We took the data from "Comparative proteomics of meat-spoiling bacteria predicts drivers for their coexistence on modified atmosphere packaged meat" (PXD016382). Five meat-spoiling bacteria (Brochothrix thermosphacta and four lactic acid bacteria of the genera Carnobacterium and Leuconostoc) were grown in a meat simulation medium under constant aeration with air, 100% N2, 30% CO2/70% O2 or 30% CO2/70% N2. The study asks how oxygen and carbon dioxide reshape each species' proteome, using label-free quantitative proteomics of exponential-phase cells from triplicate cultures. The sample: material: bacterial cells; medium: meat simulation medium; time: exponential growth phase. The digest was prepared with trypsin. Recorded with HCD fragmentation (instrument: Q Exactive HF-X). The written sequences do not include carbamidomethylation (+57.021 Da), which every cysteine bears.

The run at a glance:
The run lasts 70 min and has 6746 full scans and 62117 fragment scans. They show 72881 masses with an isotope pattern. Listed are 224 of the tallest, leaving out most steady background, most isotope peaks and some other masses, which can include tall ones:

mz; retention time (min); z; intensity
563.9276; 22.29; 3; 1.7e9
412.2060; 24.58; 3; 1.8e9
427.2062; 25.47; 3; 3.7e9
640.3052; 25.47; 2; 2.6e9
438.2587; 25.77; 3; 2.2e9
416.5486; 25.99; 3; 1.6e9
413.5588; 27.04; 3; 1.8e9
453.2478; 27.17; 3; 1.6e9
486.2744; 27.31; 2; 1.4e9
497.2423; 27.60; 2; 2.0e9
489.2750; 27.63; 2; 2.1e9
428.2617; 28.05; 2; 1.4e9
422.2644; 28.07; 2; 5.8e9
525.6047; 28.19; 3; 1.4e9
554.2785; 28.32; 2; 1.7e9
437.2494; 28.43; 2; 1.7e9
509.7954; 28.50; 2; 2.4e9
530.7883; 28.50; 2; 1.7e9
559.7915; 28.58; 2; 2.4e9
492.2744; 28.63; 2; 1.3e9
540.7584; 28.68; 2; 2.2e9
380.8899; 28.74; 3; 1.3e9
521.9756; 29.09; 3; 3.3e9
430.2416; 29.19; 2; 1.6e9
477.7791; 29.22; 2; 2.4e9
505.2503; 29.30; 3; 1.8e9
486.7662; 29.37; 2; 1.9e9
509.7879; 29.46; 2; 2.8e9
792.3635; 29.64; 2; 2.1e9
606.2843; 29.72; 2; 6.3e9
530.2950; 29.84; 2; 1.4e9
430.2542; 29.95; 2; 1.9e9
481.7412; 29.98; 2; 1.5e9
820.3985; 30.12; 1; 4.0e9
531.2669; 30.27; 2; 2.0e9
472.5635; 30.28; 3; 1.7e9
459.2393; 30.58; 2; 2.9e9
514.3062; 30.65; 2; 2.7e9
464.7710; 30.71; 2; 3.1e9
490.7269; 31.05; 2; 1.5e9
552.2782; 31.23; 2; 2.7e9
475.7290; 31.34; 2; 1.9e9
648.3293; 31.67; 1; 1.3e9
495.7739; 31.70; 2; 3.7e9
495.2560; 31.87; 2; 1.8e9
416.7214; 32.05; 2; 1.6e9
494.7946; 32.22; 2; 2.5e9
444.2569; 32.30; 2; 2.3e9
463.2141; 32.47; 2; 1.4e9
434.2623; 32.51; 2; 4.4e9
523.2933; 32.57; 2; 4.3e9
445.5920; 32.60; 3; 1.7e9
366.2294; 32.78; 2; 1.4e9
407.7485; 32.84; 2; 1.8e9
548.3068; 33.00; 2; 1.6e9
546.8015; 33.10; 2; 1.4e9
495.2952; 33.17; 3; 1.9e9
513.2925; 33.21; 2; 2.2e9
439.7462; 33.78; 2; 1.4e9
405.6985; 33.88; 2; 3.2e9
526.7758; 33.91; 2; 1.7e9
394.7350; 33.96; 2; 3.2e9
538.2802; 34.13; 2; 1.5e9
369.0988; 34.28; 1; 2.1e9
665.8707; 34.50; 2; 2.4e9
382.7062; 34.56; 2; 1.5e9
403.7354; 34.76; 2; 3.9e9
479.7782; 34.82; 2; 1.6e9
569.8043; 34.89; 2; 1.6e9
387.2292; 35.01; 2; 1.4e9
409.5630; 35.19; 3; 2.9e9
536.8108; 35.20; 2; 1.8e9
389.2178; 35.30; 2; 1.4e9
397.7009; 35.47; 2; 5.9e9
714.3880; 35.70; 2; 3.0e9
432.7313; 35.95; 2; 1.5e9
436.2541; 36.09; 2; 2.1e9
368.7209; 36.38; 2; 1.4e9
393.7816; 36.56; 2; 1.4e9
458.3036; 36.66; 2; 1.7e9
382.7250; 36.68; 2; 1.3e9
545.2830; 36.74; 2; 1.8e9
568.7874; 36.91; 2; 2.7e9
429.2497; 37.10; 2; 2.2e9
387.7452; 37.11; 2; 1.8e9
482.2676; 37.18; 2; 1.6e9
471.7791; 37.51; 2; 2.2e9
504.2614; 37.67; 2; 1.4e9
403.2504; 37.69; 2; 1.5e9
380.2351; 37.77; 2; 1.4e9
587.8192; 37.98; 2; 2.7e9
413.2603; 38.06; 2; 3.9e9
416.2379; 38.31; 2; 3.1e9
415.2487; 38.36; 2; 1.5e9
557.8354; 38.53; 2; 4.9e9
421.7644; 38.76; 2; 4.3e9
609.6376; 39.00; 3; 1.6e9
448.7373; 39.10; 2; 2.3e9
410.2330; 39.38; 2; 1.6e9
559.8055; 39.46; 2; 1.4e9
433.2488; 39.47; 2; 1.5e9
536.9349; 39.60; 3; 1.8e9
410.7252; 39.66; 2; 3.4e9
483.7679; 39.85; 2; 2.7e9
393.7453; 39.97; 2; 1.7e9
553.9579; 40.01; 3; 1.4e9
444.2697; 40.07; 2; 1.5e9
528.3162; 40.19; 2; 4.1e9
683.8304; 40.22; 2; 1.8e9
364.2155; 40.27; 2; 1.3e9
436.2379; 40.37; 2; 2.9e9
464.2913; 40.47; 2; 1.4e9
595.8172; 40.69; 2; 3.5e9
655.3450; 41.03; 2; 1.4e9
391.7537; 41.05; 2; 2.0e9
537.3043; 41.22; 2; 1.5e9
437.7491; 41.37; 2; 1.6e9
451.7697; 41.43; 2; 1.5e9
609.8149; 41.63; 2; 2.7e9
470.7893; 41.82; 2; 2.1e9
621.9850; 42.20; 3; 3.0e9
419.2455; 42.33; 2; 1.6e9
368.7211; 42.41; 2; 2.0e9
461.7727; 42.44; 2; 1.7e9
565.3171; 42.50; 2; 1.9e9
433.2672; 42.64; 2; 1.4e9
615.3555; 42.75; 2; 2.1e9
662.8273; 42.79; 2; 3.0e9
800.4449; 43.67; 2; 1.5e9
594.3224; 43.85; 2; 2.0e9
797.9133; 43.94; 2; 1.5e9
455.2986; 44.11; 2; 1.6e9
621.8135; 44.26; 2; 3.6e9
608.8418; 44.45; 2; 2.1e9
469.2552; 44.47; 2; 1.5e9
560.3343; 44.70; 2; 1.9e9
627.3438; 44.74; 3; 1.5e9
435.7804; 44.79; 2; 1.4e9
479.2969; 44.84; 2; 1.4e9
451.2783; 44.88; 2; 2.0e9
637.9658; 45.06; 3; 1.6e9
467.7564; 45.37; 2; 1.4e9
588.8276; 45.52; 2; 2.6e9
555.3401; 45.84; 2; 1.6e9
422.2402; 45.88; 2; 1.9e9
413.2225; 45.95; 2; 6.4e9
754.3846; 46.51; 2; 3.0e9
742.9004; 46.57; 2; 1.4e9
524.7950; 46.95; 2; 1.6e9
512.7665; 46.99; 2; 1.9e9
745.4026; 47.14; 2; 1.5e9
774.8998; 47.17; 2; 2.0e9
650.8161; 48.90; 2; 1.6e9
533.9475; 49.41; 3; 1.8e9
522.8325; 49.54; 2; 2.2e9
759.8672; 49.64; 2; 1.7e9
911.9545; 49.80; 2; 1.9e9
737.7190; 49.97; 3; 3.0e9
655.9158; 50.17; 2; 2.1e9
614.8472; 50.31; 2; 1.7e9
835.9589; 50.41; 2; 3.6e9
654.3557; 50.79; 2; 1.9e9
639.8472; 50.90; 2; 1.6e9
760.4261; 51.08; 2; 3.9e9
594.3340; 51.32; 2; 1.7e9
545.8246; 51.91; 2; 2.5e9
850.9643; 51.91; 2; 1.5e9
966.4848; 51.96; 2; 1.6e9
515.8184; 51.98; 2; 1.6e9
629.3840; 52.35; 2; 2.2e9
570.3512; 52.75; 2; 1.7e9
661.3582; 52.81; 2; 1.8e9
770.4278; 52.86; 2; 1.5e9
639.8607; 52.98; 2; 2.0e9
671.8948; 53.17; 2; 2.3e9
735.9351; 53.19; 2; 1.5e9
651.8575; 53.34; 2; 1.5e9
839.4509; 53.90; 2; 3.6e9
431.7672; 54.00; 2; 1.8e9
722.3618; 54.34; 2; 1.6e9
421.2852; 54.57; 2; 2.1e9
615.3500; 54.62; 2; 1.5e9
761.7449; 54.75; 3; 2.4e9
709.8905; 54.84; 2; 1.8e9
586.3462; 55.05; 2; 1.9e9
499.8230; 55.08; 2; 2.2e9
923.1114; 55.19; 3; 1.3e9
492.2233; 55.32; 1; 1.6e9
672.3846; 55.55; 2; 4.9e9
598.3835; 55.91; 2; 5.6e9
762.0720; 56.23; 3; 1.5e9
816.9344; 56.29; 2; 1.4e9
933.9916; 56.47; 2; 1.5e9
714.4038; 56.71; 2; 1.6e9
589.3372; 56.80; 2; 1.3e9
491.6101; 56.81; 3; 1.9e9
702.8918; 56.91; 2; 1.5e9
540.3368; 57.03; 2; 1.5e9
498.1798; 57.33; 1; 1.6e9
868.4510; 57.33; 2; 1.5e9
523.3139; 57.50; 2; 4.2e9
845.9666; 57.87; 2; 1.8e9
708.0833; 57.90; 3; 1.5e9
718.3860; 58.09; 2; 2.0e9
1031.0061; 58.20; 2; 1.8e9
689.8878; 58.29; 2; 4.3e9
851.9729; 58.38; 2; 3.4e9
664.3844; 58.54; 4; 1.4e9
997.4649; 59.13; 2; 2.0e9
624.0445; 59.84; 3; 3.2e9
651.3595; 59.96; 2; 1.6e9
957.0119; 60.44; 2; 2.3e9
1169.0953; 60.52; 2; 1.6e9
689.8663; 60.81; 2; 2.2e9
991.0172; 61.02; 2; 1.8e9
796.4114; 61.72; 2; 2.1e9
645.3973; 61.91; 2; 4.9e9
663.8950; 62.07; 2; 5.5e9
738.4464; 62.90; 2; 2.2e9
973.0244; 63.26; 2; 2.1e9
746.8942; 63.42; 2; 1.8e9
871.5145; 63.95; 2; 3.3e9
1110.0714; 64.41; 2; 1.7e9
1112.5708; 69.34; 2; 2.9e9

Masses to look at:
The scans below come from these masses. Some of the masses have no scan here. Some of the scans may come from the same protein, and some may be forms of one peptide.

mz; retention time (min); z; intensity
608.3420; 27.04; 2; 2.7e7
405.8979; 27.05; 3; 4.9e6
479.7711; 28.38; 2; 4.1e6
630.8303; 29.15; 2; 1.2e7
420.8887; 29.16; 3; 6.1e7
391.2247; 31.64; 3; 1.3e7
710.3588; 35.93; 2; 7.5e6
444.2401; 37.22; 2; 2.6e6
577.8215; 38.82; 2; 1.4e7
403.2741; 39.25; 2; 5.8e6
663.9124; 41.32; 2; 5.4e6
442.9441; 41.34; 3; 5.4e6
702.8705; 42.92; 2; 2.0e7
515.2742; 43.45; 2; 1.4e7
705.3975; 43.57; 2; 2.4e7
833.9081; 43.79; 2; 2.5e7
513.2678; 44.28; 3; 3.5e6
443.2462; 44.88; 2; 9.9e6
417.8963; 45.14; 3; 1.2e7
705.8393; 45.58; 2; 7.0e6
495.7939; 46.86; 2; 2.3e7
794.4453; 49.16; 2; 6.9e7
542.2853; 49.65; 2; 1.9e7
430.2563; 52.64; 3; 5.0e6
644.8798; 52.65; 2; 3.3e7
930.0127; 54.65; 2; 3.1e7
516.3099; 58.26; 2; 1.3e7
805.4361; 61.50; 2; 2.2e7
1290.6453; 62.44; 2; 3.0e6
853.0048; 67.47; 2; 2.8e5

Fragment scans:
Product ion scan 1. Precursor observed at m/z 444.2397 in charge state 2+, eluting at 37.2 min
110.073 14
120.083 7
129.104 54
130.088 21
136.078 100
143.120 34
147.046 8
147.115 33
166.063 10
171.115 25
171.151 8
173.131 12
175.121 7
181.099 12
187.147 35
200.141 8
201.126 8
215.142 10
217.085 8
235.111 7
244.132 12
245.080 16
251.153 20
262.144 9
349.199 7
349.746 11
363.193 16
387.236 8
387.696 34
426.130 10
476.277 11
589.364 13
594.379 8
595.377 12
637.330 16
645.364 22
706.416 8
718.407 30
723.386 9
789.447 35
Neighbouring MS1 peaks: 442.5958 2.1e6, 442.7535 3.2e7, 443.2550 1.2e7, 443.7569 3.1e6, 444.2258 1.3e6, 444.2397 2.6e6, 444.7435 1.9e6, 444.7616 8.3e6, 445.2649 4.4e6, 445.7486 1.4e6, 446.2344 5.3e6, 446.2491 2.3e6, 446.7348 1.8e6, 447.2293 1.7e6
Peaks accounted for:
- 110.073: immonium H
- 120.083: immonium F
- 129.104: y1-H2O
- 130.088: y1-NH3
- 147.115: y1
- 244.132: y2-H2O
- 251.153: b2
- 262.144: y2
- 387.696: y6++
- 637.330: y5
Plausible peptides:
1. LHDFLDK - very strong, 99%

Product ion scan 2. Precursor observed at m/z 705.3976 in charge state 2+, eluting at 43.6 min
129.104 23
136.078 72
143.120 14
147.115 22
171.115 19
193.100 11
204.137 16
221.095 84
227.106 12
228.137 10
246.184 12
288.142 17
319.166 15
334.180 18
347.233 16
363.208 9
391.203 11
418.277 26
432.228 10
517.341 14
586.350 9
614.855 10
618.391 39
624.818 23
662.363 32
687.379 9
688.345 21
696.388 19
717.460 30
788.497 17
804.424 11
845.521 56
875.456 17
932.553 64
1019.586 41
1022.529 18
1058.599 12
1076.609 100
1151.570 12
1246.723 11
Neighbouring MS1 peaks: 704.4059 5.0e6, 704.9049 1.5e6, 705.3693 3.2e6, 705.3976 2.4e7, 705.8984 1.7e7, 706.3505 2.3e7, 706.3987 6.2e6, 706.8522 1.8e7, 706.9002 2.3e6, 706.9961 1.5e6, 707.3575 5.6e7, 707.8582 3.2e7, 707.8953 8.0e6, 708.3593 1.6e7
Peaks accounted for:
- 129.104: y1-H2O
- 136.078: immonium Y
- 143.120: internal GL-CO
- 147.115: y1
- 171.115: internal GL
- 193.100: a2
- 221.095: b2
- 228.137: internal GLG
- 246.184: y2
- 334.180: b3
- 347.233: y3
- 363.208: a4
- 391.203: b4
- 517.341: y5
- 586.350: y13-H2O++
- 614.855: y14-H2O++
- 618.391: y6
- 696.388: prec-H2O++
- 717.460: y7
- 788.497: y8
- 845.521: y9
- 932.553: y10
- 1019.586: y11
- 1058.599: y12-H2O
- 1076.609: y12
- 1246.723: y14
Plausible peptides:
1. YGLGSSGAVTVATVK - very strong, 99%
Further peaks fit a co-eluting peptide: YPEFATEEGQLK (2+, m/z 706.35): y7 804.424, y8 875.456, y9 1022.529, y10 1151.570

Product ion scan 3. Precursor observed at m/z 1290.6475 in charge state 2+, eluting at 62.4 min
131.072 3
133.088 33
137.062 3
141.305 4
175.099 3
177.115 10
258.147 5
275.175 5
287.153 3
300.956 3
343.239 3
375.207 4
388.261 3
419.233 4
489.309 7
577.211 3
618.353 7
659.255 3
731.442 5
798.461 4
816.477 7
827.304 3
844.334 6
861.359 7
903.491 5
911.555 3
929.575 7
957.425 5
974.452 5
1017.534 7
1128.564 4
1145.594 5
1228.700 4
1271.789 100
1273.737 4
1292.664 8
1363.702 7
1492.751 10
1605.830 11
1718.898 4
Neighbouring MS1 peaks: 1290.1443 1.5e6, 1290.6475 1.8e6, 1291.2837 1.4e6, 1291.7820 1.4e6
Peaks accounted for:
- 258.147: y2-NH3
- 275.175: y2
- 388.261: y3
- 489.309: y4
- 577.211: b5
- 618.353: y5
- 659.255: b6-NH3
- 731.442: y6
- 844.334: b8-NH3
- 861.359: b8
- 903.491: y8
- 957.425: b9-NH3
- 974.452: b9
- 1017.534: y9
- 1128.564: y10-NH3
- 1145.594: y10
- 1292.664: y11
- 1363.702: y12
- 1492.751: y13
- 1605.830: y14
Plausible peptides:
1. NSTNCVNAIIEAFQNGDIETIQK via the M+1 peak - very strong, 99%

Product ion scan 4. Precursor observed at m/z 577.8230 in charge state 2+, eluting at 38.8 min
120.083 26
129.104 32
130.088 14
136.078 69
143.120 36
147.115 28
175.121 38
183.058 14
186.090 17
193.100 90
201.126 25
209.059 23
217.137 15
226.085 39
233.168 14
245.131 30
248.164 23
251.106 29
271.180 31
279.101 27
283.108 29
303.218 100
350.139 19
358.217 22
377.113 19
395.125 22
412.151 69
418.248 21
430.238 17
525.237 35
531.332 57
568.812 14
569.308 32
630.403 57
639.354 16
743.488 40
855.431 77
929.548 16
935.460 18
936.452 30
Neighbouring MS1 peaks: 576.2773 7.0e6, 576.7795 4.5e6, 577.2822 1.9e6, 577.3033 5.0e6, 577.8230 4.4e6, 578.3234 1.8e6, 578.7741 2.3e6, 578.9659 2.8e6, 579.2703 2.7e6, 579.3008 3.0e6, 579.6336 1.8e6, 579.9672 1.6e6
Peaks accounted for:
- 175.121: y1
- 209.059: b2-NH3
- 226.085: b2
- 283.108: b3
- 303.218: y2
- 395.125: b4-NH3
- 412.151: b4
- 418.248: y3
- 525.237: b5
- 531.332: y4
- 568.812: prec-H2O++
- 569.308: prec-NH3++
- 630.403: y5
- 743.488: y6
- 929.548: y8
Plausible peptides:
1. [Gln->pyro-Glu]-QNGELVLDKR - very strong, 99%

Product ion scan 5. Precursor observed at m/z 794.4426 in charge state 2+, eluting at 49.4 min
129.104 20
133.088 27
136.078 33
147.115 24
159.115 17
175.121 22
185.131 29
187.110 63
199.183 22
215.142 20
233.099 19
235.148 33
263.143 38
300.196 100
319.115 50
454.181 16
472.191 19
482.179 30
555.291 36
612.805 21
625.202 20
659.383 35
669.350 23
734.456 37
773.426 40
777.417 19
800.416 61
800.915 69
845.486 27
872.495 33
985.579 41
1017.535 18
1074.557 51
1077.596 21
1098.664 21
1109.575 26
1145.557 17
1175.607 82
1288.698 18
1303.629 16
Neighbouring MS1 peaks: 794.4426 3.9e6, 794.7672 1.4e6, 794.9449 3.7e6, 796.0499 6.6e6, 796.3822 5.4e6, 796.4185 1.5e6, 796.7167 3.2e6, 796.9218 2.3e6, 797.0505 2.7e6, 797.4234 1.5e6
Peaks accounted for:
- 129.104: y1-H2O
- 147.115: y1
- 233.099: a2
- 472.191: b5-H2O
- 659.383: y6
- 773.426: y7
- 872.495: y8
- 985.579: y9
- 1098.664: y10
Plausible peptides:
1. EMAGTILVNPNTISK - strong, 90%

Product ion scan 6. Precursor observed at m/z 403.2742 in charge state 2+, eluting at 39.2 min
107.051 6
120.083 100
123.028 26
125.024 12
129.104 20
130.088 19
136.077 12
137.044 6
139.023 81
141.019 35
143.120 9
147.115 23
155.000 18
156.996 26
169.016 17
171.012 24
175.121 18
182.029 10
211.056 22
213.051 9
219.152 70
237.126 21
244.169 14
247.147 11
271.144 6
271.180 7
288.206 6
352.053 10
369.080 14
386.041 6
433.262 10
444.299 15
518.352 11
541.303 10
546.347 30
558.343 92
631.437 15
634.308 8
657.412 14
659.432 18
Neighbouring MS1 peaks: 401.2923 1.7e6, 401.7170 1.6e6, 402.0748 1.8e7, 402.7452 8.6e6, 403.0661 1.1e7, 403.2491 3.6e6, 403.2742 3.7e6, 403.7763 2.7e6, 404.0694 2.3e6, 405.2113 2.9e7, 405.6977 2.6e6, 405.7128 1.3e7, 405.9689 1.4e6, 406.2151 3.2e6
Peaks accounted for: -
Plausible peptides: no peptide assigned

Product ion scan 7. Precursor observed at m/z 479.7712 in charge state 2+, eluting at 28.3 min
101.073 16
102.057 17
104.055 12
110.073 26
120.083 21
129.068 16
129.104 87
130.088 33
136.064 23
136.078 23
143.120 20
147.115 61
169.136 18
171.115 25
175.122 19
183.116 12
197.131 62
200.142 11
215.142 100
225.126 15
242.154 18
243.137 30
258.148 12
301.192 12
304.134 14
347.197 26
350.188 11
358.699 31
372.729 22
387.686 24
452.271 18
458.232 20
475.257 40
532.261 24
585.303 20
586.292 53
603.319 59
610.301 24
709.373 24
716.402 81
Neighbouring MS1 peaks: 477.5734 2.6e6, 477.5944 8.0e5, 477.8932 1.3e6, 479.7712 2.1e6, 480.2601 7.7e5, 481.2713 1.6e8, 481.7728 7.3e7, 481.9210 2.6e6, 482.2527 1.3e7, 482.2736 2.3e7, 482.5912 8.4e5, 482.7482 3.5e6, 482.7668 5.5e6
Peaks accounted for:
- 101.073: immonium Q
- 102.057: a1
- 129.104: y1-H2O
- 130.088: y1-NH3
- 147.115: y1
- 215.142: a2
- 225.126: b2-H2O
- 242.154: internal IQ
- 243.137: b2
- 258.148: y2-H2O
- 347.197: y3
- 350.188: y6-NH3++
- 458.232: y4-NH3
- 475.257: y4
- 585.303: y5-H2O
- 586.292: y5-NH3
- 603.319: y5
- 716.402: y6
Plausible peptides:
1. EIIQQAEK - strong, 95%

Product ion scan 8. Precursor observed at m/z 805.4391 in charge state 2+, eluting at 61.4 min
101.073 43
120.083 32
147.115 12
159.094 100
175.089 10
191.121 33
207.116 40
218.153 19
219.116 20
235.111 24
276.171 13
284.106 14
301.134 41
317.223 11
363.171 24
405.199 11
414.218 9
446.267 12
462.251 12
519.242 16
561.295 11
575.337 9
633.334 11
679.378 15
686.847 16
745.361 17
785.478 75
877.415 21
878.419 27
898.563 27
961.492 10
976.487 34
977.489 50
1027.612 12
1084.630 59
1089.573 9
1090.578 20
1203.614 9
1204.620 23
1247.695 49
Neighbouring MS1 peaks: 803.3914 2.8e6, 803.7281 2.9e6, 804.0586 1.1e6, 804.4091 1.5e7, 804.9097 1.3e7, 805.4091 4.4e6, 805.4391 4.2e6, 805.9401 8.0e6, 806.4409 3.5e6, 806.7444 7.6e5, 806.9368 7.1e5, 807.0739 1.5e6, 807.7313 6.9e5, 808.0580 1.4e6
Peaks accounted for:
- 101.073: immonium Q
- 120.083: immonium F
- 159.094: immonium W
- 207.116: a2
- 235.111: b2
- 276.171: y2
- 363.171: b3
- 462.251: y3
- 575.337: y4
- 679.378: y11-H2O++
- 785.478: y6
- 898.563: y7
- 1027.612: y8
- 1084.630: y9
- 1247.695: y10
Plausible peptides:
1. SFQYGELPILWTR - strong, 90%

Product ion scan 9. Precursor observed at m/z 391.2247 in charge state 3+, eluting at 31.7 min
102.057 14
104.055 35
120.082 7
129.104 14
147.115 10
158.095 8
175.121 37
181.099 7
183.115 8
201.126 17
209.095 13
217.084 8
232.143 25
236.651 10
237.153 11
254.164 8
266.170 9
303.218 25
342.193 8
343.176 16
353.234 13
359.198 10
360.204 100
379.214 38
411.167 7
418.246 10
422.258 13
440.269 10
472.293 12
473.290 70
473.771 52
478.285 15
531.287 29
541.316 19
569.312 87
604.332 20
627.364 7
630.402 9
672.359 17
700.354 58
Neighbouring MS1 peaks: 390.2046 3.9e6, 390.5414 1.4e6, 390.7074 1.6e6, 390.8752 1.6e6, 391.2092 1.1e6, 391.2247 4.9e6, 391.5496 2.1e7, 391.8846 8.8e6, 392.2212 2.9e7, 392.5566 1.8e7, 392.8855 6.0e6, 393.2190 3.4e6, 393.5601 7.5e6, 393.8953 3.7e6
Against scan 4, this peptide measures about 17.02 Da heavier. Shared peaks include that scan's y1, y2, y3 and y5.
Peaks accounted for:
- 102.057: immonium E
- 158.095: y1-NH3
- 175.121: y1
- 266.170: y4++
- 303.218: y2
- 411.167: b4-H2O
- 418.246: y3
- 630.402: y5
Plausible peptides:
1. QNGELVLDKR - moderate, 70%
2. QDGQLVLDKR - very weak, 15%
The evidence is split between these peptides.

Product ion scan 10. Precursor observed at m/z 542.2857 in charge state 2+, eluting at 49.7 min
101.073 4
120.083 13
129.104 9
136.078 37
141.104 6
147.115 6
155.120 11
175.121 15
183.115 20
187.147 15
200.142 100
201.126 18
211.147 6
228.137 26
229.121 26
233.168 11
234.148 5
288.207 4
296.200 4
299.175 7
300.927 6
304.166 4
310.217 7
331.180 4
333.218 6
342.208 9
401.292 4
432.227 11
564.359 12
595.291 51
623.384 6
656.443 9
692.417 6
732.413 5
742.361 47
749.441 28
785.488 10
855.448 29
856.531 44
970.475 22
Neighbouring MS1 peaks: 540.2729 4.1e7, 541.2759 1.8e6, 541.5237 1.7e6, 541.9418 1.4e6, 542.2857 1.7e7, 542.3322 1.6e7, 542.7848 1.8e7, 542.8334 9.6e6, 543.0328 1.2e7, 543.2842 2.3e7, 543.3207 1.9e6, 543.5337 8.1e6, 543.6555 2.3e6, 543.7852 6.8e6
Peaks accounted for:
- 101.073: immonium Q
- 120.083: immonium F
- 136.078: immonium Y
- 175.121: y1
- 201.126: a2
- 229.121: b2
- 304.166: y2
- 342.208: b3
- 432.227: y3
- 595.291: y4
- 742.361: y5
- 855.448: y6
- 970.475: y7
Plausible peptides:
1. LDLFYQER - very strong, 99%
Further peaks fit a co-eluting peptide: NIAEIPLVSK (2+, m/z 542.33): y1 147.115, b2 228.137, y2 234.148, b3 299.175, y3 333.218, y6 656.443, y7 785.488, y8 856.531

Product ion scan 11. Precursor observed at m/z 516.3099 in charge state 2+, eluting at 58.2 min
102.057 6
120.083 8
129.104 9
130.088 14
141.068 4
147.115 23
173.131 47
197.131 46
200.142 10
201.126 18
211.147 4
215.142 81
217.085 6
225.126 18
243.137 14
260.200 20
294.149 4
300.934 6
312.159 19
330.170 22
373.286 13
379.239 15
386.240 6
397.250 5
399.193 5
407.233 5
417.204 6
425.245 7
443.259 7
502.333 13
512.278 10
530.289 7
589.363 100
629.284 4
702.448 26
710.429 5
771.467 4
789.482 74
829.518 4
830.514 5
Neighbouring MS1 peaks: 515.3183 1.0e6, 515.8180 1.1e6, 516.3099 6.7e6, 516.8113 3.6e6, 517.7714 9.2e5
Peaks accounted for:
- 102.057: a1
- 129.104: y1-H2O
- 130.088: y1-NH3
- 147.115: y1
- 173.131: internal LS-CO
- 201.126: internal LS
- 215.142: a2
- 217.085: internal SE
- 225.126: b2-H2O
- 243.137: b2
- 260.200: y2
- 312.159: b3-H2O
- 330.170: b3
- 373.286: y3
- 386.240: y7-H2O++
- 417.204: internal SLSE
- 425.245: b4-H2O
- 443.259: b4
- 502.333: y4
- 512.278: b5-H2O
- 530.289: b5
- 589.363: y5
- 702.448: y6
- 771.467: y7-H2O
- 789.482: y7
Plausible peptides:
1. ELSLSELLK - very strong, 99%

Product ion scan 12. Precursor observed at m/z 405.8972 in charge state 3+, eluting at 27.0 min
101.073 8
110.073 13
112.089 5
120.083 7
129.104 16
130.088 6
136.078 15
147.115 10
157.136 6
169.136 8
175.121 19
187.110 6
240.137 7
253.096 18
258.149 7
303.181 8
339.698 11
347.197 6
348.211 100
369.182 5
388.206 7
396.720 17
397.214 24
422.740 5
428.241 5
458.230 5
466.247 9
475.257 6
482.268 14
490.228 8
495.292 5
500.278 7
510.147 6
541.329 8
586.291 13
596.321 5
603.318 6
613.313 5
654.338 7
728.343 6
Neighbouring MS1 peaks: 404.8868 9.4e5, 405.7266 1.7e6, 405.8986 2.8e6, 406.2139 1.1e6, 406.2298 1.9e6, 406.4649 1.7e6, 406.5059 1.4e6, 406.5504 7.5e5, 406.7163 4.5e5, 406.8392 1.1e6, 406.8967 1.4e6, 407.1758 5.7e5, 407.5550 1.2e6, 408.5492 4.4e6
Relative to scan 7, the neutral mass is about 257.14 Da heavier. Shared peaks include scan 7's y1, y3, y4 and y5. Moved by the same mass: that scan's b2 to 500.278 (b4 here).
Peaks accounted for:
- 101.073: immonium Q
- 129.104: y1-H2O
- 130.088: y1-NH3
- 147.115: y1
- 240.137: b2-H2O
- 258.149: b2
- 347.197: y3
- 369.182: b3-H2O
- 458.230: y4-NH3
- 475.257: y4
- 482.268: b4-H2O
- 500.278: b4
- 586.291: y5-NH3
- 603.318: y5
Plausible peptides:
1. EKEIIQQAEK - very strong, 99%

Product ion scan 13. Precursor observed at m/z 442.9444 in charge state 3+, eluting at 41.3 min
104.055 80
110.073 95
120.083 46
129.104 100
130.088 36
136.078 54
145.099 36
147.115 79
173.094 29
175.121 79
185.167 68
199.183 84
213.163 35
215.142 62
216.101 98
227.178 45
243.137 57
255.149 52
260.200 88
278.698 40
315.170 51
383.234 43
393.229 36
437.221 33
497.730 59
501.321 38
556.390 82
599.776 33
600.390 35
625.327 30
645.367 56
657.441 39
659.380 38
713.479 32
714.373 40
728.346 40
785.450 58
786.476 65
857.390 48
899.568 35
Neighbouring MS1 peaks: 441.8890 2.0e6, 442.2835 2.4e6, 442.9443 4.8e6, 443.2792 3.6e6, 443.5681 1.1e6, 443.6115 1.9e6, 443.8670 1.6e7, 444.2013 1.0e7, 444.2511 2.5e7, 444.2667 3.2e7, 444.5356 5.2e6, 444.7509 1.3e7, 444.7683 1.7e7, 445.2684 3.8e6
Peaks accounted for:
- 129.104: y1-H2O
- 130.088: y1-NH3
- 147.115: y1
- 216.101: b2
- 278.698: y5++
- 315.170: b3
- 383.234: internal TPAL
- 556.390: y5
- 657.441: y6
- 786.476: y7
- 899.568: y8
Plausible peptides:
1. TNVIIETPALKK - very strong, 99%

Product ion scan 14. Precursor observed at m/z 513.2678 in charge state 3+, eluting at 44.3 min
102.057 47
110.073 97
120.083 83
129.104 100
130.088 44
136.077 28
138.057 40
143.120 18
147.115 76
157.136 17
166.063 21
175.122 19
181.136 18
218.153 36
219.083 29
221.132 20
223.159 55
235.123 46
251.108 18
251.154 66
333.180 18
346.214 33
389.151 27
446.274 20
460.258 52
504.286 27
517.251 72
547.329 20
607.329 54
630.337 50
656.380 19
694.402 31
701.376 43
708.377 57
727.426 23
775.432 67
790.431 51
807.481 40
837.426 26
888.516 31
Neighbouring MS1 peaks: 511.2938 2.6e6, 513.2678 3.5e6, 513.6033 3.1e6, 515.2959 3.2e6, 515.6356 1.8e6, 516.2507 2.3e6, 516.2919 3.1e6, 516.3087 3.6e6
Peaks accounted for:
- 102.057: immonium E
- 120.083: immonium F
- 129.104: y1-H2O
- 130.088: y1-NH3
- 147.115: y1
- 218.153: y2
- 346.214: y4
- 460.258: y5
- 517.251: b4
- 607.329: y6
- 630.337: b5
- 701.376: b6
- 708.377: y7
- 837.426: y8
Plausible peptides:
1. KLCDLAETFNGAAK - very strong, 99%

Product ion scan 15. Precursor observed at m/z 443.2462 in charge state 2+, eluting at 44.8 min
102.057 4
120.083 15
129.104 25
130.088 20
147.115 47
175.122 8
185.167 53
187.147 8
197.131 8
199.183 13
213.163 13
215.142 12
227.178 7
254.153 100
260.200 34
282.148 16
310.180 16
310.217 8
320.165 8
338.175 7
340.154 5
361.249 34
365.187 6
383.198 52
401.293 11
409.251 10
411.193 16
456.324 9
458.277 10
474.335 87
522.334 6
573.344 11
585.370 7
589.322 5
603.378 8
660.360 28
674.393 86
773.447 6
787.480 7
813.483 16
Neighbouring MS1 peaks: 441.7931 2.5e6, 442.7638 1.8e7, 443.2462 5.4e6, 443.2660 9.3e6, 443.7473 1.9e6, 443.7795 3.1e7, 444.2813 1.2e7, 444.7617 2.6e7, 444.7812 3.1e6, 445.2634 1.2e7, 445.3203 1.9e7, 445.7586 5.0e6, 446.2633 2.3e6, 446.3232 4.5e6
Peaks accounted for:
- 102.057: a1
- 120.083: immonium F
- 130.088: y1-NH3
- 147.115: y1
- 310.180: y2
- 409.251: y3
- 522.334: y4
Plausible peptides:
1. ESFLVYK - moderate, 70%

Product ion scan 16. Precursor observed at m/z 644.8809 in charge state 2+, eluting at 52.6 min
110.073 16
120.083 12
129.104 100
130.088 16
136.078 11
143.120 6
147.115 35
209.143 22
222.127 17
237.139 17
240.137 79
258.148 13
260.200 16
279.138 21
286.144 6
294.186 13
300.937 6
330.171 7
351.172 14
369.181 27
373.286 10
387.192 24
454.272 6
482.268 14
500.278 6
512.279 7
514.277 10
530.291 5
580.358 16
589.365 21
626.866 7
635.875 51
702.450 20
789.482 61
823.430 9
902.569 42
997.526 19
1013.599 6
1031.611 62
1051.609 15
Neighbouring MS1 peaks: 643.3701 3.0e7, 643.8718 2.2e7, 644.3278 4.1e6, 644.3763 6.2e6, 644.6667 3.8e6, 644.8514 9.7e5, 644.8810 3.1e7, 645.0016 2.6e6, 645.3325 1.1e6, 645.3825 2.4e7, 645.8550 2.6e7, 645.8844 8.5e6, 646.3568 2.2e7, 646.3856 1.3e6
Compared with scan 11, the neutral mass is about 257.14 Da heavier. Shared peaks include that scan's y1, y2, y3, y5, y6 and y7. Shifted by that mass: scan 11's b2 to 500.278 (b4 here).
Peaks accounted for:
- 129.104: y1-H2O
- 130.088: y1-NH3
- 147.115: y1
- 240.137: b2-H2O
- 258.148: b2
- 260.200: y2
- 330.171: internal ELS
- 369.181: b3-H2O
- 373.286: y3
- 387.192: b3
- 482.268: b4-H2O
- 500.278: b4
- 580.358: y10++
- 589.365: y5
- 635.875: prec-H2O++
- 702.450: y6
- 789.482: y7
- 902.569: y8
- 1013.599: y9-H2O
- 1031.611: y9
Plausible peptides:
1. EKELSLSELLK - very strong, 99%

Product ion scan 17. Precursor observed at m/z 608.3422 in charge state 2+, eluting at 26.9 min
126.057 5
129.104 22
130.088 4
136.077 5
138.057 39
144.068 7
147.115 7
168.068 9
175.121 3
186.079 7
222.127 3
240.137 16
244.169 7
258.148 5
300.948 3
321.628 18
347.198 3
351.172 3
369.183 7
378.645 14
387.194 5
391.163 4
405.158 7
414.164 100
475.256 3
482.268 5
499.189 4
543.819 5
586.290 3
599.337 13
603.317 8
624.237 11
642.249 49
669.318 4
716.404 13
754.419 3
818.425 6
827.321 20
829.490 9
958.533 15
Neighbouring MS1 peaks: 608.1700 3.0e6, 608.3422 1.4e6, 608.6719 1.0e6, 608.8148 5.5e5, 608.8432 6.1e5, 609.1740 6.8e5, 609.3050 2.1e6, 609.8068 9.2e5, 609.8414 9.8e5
The same neutral mass as scan 12, in a different charge state and at about the same time. The peaks in common include that scan's b2, y1, y3, y4 and y5.
Peaks accounted for:
- 129.104: y1-H2O
- 130.088: y1-NH3
- 147.115: y1
- 240.137: b2-H2O
- 258.148: b2
- 347.198: y3
- 369.183: b3-H2O
- 387.194: b3
- 475.256: y4
- 482.268: b4-H2O
- 543.819: y9++
- 586.290: y5-NH3
- 599.337: prec-H2O++
- 603.317: y5
- 716.404: y6
- 829.490: y7
- 958.533: y8
Plausible peptides:
1. EKEIIQQAEK - very strong, 99%

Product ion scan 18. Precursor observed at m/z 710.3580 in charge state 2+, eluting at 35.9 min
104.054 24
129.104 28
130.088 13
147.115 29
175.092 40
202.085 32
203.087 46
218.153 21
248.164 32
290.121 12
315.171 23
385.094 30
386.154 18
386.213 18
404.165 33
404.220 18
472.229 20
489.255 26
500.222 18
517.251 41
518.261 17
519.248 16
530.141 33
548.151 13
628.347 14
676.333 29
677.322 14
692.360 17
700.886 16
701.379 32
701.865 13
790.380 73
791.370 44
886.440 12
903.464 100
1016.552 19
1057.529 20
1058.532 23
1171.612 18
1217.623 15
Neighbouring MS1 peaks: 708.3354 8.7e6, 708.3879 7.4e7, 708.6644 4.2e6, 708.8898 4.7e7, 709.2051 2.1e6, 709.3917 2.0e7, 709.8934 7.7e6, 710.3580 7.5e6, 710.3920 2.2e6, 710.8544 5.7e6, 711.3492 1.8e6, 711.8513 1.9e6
Peaks accounted for:
- 104.054: immonium M
- 129.104: y1-H2O
- 130.088: y1-NH3
- 147.115: y1
- 175.092: a2
- 202.085: internal SN
- 203.087: b2
- 218.153: y2
- 290.121: b3
- 315.171: internal SNI
- 386.154: b4-H2O
- 404.165: b4
- 404.220: y4
- 489.255: a5
- 500.222: b5-NH3
- 517.251: b5
- 518.261: y5
- 676.333: y7
- 790.380: y8
- 886.440: y9-NH3
- 903.464: y9
- 1016.552: y10
- 1217.623: y12
Plausible peptides:
1. MASNIINSANGEAK - very strong, 99%

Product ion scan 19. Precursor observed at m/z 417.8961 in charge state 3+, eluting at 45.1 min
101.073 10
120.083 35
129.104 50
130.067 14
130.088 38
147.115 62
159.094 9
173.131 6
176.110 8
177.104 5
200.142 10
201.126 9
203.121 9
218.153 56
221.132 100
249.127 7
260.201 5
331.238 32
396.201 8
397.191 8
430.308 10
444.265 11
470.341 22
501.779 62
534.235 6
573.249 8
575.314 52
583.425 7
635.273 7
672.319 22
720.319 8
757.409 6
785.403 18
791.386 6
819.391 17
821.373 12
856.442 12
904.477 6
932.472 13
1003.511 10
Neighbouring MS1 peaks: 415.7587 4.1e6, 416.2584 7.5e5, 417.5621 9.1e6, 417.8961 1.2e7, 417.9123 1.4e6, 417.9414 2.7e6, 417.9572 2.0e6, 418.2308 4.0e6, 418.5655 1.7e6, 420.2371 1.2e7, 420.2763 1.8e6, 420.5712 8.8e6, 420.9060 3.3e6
Peaks accounted for:
- 120.083: immonium F
- 129.104: y1-H2O
- 130.088: y1-NH3
- 147.115: y1
- 159.094: immonium W
- 200.142: y2-H2O
- 201.126: y2-NH3
- 218.153: y2
- 221.132: a2
- 249.127: b2
- 331.238: y3
- 430.308: y4
- 444.265: y7++
- 501.779: y8++
- 534.235: internal FDRD
- 573.249: internal DRDW
- 575.314: y9++
- 821.373: b6
Plausible peptides:
1. TFDRDWVLAK via the M+1 peak - very strong, 99%

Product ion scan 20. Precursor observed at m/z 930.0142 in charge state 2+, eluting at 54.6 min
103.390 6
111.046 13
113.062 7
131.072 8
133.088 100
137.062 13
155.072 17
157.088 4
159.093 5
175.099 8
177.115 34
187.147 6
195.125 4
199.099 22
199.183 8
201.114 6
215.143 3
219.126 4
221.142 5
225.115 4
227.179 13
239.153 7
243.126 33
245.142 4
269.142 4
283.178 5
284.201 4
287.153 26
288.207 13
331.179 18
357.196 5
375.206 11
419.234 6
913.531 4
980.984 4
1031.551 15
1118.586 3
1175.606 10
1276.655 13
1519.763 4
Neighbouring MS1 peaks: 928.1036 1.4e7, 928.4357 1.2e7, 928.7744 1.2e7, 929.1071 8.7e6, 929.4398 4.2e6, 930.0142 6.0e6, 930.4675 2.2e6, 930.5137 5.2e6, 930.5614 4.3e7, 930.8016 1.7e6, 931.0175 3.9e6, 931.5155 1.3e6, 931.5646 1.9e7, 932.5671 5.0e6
Peaks accounted for:
- 159.093: immonium W
- 199.183: a2
- 227.179: b2
- 1031.551: y10
- 1118.586: y11
- 1175.606: y12
- 1276.655: y13
- 1519.763: y15
Plausible peptides:
1. LIIGWTGSPASTSNLVDK - strong, 90%

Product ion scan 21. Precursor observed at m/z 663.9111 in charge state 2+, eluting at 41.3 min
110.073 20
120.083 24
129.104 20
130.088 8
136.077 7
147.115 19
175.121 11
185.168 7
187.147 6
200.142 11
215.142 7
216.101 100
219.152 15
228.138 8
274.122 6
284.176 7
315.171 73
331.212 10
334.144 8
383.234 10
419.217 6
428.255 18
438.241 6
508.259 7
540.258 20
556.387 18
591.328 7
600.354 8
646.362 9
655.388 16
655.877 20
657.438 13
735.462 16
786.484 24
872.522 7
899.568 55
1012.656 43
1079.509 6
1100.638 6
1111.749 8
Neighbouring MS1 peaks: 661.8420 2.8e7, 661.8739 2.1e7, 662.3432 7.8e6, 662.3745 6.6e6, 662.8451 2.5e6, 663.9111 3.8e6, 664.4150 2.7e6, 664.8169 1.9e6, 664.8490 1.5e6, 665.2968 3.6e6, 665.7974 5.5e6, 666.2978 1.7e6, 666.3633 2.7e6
The same neutral mass as scan 13, in a different charge state and at about the same time. Shared peaks include that scan's b2, b3, y1, y5, y6, y7 and y8.
Peaks accounted for:
- 129.104: y1-H2O
- 130.088: y1-NH3
- 147.115: y1
- 216.101: b2
- 315.171: b3
- 383.234: internal TPAL
- 428.255: b4
- 556.387: y5
- 657.438: y6
- 786.484: y7
- 899.568: y8
- 1012.656: y9
Plausible peptides:
1. TNVIIETPALKK - very strong, 99%

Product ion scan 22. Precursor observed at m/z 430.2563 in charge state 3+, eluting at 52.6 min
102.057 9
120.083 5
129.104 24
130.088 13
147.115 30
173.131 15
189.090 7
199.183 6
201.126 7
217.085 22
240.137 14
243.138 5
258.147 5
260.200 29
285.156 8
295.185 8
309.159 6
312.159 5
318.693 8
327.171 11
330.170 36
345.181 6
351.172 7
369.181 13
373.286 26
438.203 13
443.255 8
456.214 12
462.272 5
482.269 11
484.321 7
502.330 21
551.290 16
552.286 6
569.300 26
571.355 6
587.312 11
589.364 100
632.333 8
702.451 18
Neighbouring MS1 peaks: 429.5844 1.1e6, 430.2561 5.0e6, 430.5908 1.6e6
The same neutral mass as scan 16, at another charge and at about the same time. The peaks in common include that scan's b2, y1, y2, y3, y5 and y6.
Peaks accounted for:
- 102.057: a1
- 129.104: y1-H2O
- 130.088: y1-NH3
- 147.115: y1
- 173.131: internal LS-CO
- 189.090: internal SE-CO
- 201.126: internal LS
- 217.085: internal SE
- 240.137: b2-H2O
- 243.138: internal EL
- 258.147: b2
- 260.200: y2
- 285.156: b5-H2O++
- 295.185: y5++
- 312.159: internal ELS-H2O
- 330.170: internal ELS
- 369.181: b3-H2O
- 373.286: y3
- 443.255: internal ELSL
- 482.269: b4-H2O
- 484.321: y4-H2O
- 502.330: y4
- 569.300: b5-H2O
- 571.355: y5-H2O
- 587.312: b5
- 589.364: y5
- 702.451: y6
Plausible peptides:
1. EKELSLSELLK - very strong, 99%

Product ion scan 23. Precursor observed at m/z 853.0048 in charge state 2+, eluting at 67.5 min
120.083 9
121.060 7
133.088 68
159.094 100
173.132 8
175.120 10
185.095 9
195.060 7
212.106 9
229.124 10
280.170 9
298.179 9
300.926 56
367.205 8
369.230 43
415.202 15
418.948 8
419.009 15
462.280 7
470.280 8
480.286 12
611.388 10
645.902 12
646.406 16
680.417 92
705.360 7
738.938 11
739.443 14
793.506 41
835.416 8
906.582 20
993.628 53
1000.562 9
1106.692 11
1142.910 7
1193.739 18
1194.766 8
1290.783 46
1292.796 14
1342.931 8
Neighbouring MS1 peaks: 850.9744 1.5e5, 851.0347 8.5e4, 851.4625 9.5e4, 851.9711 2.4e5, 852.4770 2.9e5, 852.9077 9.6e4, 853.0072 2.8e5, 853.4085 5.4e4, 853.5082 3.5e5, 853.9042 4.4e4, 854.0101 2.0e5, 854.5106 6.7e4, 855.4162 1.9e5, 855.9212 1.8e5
Peaks accounted for:
- 159.094: immonium W
- 175.120: y1
- 185.095: internal PS
- 229.124: b2
- 280.170: internal PSL-H2O
- 298.179: internal PSL
- 369.230: y3
- 415.202: b3
- 470.280: y4
- 645.902: y12++
- 646.406: y12++ isotope
- 680.417: y6
- 738.938: y13++
- 739.443: y13++ isotope
- 793.506: y7
- 906.582: y8
- 993.628: y9
- 1106.692: y10
- 1193.739: y11
- 1290.783: y12
Plausible peptides:
1. LDWPSLSILPLTPPR - strong, 90%

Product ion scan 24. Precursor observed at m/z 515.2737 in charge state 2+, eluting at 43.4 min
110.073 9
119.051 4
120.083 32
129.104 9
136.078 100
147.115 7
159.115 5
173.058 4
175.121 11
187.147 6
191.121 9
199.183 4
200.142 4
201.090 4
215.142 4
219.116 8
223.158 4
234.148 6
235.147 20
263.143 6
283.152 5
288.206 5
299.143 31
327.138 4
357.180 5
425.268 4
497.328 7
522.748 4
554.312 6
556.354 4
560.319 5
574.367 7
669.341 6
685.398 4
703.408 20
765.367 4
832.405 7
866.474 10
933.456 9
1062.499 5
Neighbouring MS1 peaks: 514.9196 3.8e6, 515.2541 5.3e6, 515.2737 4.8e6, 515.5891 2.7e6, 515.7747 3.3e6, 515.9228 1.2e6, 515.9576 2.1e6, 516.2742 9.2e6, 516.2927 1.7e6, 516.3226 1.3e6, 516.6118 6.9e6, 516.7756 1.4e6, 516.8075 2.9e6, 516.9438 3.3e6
Peaks accounted for:
- 129.104: y1-H2O
- 136.078: immonium Y
- 147.115: y1
- 234.148: y2
- 299.143: a2
- 327.138: b2
- 357.180: internal ELN
- 556.354: y5-H2O
- 574.367: y5
- 685.398: y6-H2O
- 703.408: y6
- 866.474: y7
Plausible peptides:
1. YYELNLSK - very strong, 99%
Further peaks fit a co-eluting peptide: VYFAETYDEHLR (3+, m/z 514.92): y1 175.121, b2 263.143, y2 288.206, y3 425.268, y4 554.312, y5 669.341, y6 832.405, y7 933.456, y8 1062.499

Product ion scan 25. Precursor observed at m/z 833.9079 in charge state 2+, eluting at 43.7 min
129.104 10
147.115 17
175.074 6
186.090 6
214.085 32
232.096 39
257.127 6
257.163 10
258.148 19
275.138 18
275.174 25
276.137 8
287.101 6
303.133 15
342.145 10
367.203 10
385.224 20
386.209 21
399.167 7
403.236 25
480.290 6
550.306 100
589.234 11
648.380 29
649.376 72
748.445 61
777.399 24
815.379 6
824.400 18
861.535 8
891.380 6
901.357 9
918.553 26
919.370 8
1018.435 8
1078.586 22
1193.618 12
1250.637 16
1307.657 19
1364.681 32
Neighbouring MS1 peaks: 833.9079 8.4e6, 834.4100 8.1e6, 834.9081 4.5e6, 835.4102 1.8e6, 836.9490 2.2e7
Peaks accounted for:
- 129.104: y1-H2O
- 147.115: y1
- 175.074: b2
- 186.090: internal GAG
- 214.085: b3-H2O
- 232.096: b3
- 257.127: internal QQ
- 257.163: y2-H2O
- 258.148: y2-NH3
- 275.138: a4
- 275.174: y2
- 276.137: internal FQ
- 287.101: internal GGGD
- 303.133: b4
- 342.145: b5-H2O
- 385.224: y3-H2O
- 386.209: y3-NH3
- 399.167: b6-H2O
- 403.236: y3
- 550.306: y4
- 589.234: b8
- 649.376: y5
- 748.445: y6
- 861.535: y7
- 891.380: a11
- 901.357: b11-H2O
- 918.553: y8
- 919.370: b11
- 1018.435: b12
- 1078.586: y9
- 1193.618: y10
- 1250.637: y11
- 1307.657: y12
- 1364.681: y13
Plausible peptides:
1. SSGAGGGDCGIVVFQQK - very strong, 99%

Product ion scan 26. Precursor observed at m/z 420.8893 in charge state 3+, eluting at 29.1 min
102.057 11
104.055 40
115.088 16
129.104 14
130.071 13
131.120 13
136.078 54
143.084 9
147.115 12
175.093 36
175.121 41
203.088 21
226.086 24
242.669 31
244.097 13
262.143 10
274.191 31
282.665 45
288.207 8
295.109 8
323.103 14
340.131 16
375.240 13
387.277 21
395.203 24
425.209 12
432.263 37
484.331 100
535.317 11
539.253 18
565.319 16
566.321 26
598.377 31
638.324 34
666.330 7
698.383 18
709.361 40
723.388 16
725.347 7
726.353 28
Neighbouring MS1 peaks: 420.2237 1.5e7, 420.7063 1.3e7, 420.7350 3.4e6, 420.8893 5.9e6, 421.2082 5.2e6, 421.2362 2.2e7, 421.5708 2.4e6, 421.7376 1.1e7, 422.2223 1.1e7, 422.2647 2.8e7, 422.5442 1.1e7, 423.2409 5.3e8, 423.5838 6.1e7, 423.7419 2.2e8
Peaks accounted for:
- 102.057: immonium E
- 136.078: immonium Y
- 175.121: y1
- 288.207: y2
- 375.240: y3
- 432.263: y4
- 666.330: b6
Plausible peptides:
1. LTHAENYGSIR - very strong, 99%

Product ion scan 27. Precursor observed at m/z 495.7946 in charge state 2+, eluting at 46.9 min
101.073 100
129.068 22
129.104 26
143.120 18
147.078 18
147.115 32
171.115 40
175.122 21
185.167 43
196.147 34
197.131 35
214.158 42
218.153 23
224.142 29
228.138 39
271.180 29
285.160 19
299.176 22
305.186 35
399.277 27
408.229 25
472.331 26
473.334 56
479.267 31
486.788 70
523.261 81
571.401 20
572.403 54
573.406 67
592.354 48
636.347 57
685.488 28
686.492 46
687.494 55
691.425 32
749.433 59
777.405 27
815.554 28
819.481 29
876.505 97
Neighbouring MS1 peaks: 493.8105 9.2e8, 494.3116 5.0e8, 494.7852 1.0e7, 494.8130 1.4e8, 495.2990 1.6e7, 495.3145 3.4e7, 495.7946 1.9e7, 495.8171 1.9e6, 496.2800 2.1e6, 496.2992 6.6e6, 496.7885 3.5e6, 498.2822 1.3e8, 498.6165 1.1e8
Peaks accounted for:
- 101.073: a1
- 129.104: y1-H2O
- 147.115: y1
- 214.158: a2
- 218.153: y2
- 224.142: b2-H2O
- 305.186: y3
- 486.788: prec-H2O++
- 523.261: y5
- 636.347: y6
- 749.433: y7
Plausible peptides:
1. QLLLSMSAK - very strong, 99%
Further peaks fit a co-eluting peptide: IGGAVLANFK (2+, m/z 495.30): b2 171.115, b3 228.138, b4 299.176, y3 408.229, y4 479.267, y5 592.354, y6 691.425, y8 819.481, y9 876.505

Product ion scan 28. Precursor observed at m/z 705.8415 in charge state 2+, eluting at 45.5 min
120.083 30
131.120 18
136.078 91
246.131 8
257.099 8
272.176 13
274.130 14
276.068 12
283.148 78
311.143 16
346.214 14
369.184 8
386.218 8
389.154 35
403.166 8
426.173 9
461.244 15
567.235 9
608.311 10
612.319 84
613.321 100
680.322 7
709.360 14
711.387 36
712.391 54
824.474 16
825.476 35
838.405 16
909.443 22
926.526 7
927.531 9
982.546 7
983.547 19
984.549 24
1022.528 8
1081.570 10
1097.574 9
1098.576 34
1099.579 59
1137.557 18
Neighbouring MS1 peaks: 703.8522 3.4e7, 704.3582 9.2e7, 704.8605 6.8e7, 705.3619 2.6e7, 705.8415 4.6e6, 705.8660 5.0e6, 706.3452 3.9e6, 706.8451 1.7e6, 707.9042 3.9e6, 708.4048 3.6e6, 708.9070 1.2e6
Peaks accounted for:
- 120.083: immonium F
- 246.131: a2
- 346.214: y4
- 389.154: b3
- 461.244: y5
- 608.311: y6
- 709.360: y7
- 838.405: y8
- 909.443: y9
- 1022.528: y10
- 1137.557: y11
Plausible peptides:
1. LCDLAETFN[Deamidated]GAAK - very strong, 99%

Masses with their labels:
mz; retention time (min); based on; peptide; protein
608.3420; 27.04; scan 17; EKEIIQQAEK; ATPase involved in DNA repair (A0AAW8R6K5)
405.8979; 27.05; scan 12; EKEIIQQAEK; ATPase involved in DNA repair (A0AAW8R6K5)
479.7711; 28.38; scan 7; EIIQQAEK; ATPase involved in DNA repair (A0AAW8R6K5)
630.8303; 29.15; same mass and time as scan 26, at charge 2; LTHAENYGSIR; phosphomevalonate kinase (A0A4R9CIV8)
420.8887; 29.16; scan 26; LTHAENYGSIR; phosphomevalonate kinase (A0A4R9CIV8)
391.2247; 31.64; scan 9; QNGELVLDKR (uncertain); phosphomevalonate kinase (A0A4R9CIV8), if the peptide is right
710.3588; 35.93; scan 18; MASNIINSANGEAK; ATPase involved in DNA repair (A0AAW8R6K5)
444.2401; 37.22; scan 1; LHDFLDK; ATPase involved in DNA repair (A0AAW8R6K5)
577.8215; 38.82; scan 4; [Gln->pyro-Glu]-QNGELVLDKR; phosphomevalonate kinase (A0A4R9CIV8)
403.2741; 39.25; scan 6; not assigned; -
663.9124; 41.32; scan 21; TNVIIETPALKK; phosphomevalonate kinase (A0A4R9CIV8)
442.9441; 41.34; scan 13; TNVIIETPALKK; phosphomevalonate kinase (A0A4R9CIV8)
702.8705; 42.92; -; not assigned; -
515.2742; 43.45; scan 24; YYELNLSK; phosphomevalonate kinase (A0A4R9CIV8)
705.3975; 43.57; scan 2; YGLGSSGAVTVATVK; phosphomevalonate kinase (A0A4R9CIV8)
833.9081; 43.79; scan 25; SSGAGGGDCGIVVFQQK; phosphomevalonate kinase (A0A4R9CIV8)
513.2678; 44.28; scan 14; KLCDLAETFNGAAK; phosphomevalonate kinase (A0A4R9CIV8)
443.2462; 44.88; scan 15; ESFLVYK (uncertain); ATPase involved in DNA repair (A0AAW8R6K5), if the peptide is right
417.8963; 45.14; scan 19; TFDRDWVLAK via the M+1 peak; phosphomevalonate kinase (A0A4R9CIV8)
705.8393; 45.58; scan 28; LCDLAETFN[Deamidated]GAAK; phosphomevalonate kinase (A0A4R9CIV8)
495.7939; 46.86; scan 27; QLLLSMSAK; phosphomevalonate kinase (A0A4R9CIV8)
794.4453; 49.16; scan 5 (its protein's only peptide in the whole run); EMAGTILVNPNTISK; GntR family transcriptional regulator (A0AAW8RGF4) (rests on one peptide)
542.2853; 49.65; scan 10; LDLFYQER; ATPase involved in DNA repair (A0AAW8R6K5)
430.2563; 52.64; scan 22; EKELSLSELLK; phosphomevalonate kinase (A0A4R9CIV8)
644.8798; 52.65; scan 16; EKELSLSELLK; phosphomevalonate kinase (A0A4R9CIV8)
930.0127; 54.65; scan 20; LIIGWTGSPASTSNLVDK; phosphomevalonate kinase (A0A4R9CIV8)
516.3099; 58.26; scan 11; ELSLSELLK; phosphomevalonate kinase (A0A4R9CIV8)
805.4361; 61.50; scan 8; SFQYGELPILWTR; phosphomevalonate kinase (A0A4R9CIV8)
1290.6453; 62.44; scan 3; NSTNCVNAIIEAFQNGDIETIQK via the M+1 peak; phosphomevalonate kinase (A0A4R9CIV8)
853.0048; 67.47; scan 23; LDWPSLSILPLTPPR; phosphomevalonate kinase (A0A4R9CIV8)

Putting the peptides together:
- Scans 1, 7, 10, 12, 17 and 18: 5 peptides of ATPase involved in DNA repair (MX635_02525, A0AAW8R6K5). These scans cover residues 3-9, 283-290, 302-311 and 363-376 of its 653 residues. Scan 15 may belong here too.
- Scans 2, 3, 4, 8, 11, 13, 14, 16, 19, 20, 21, 22, 23, 24, 25, 26, 27 and 28: 16 peptides of phosphomevalonate kinase (CKN69_06750, A0A4R9CIV8). These scans cover residues 38-71, 115-129, 134-141, 177-212, 216-233, 251-273 and 280-330 of its 362 residues. Scan 9 may belong here too.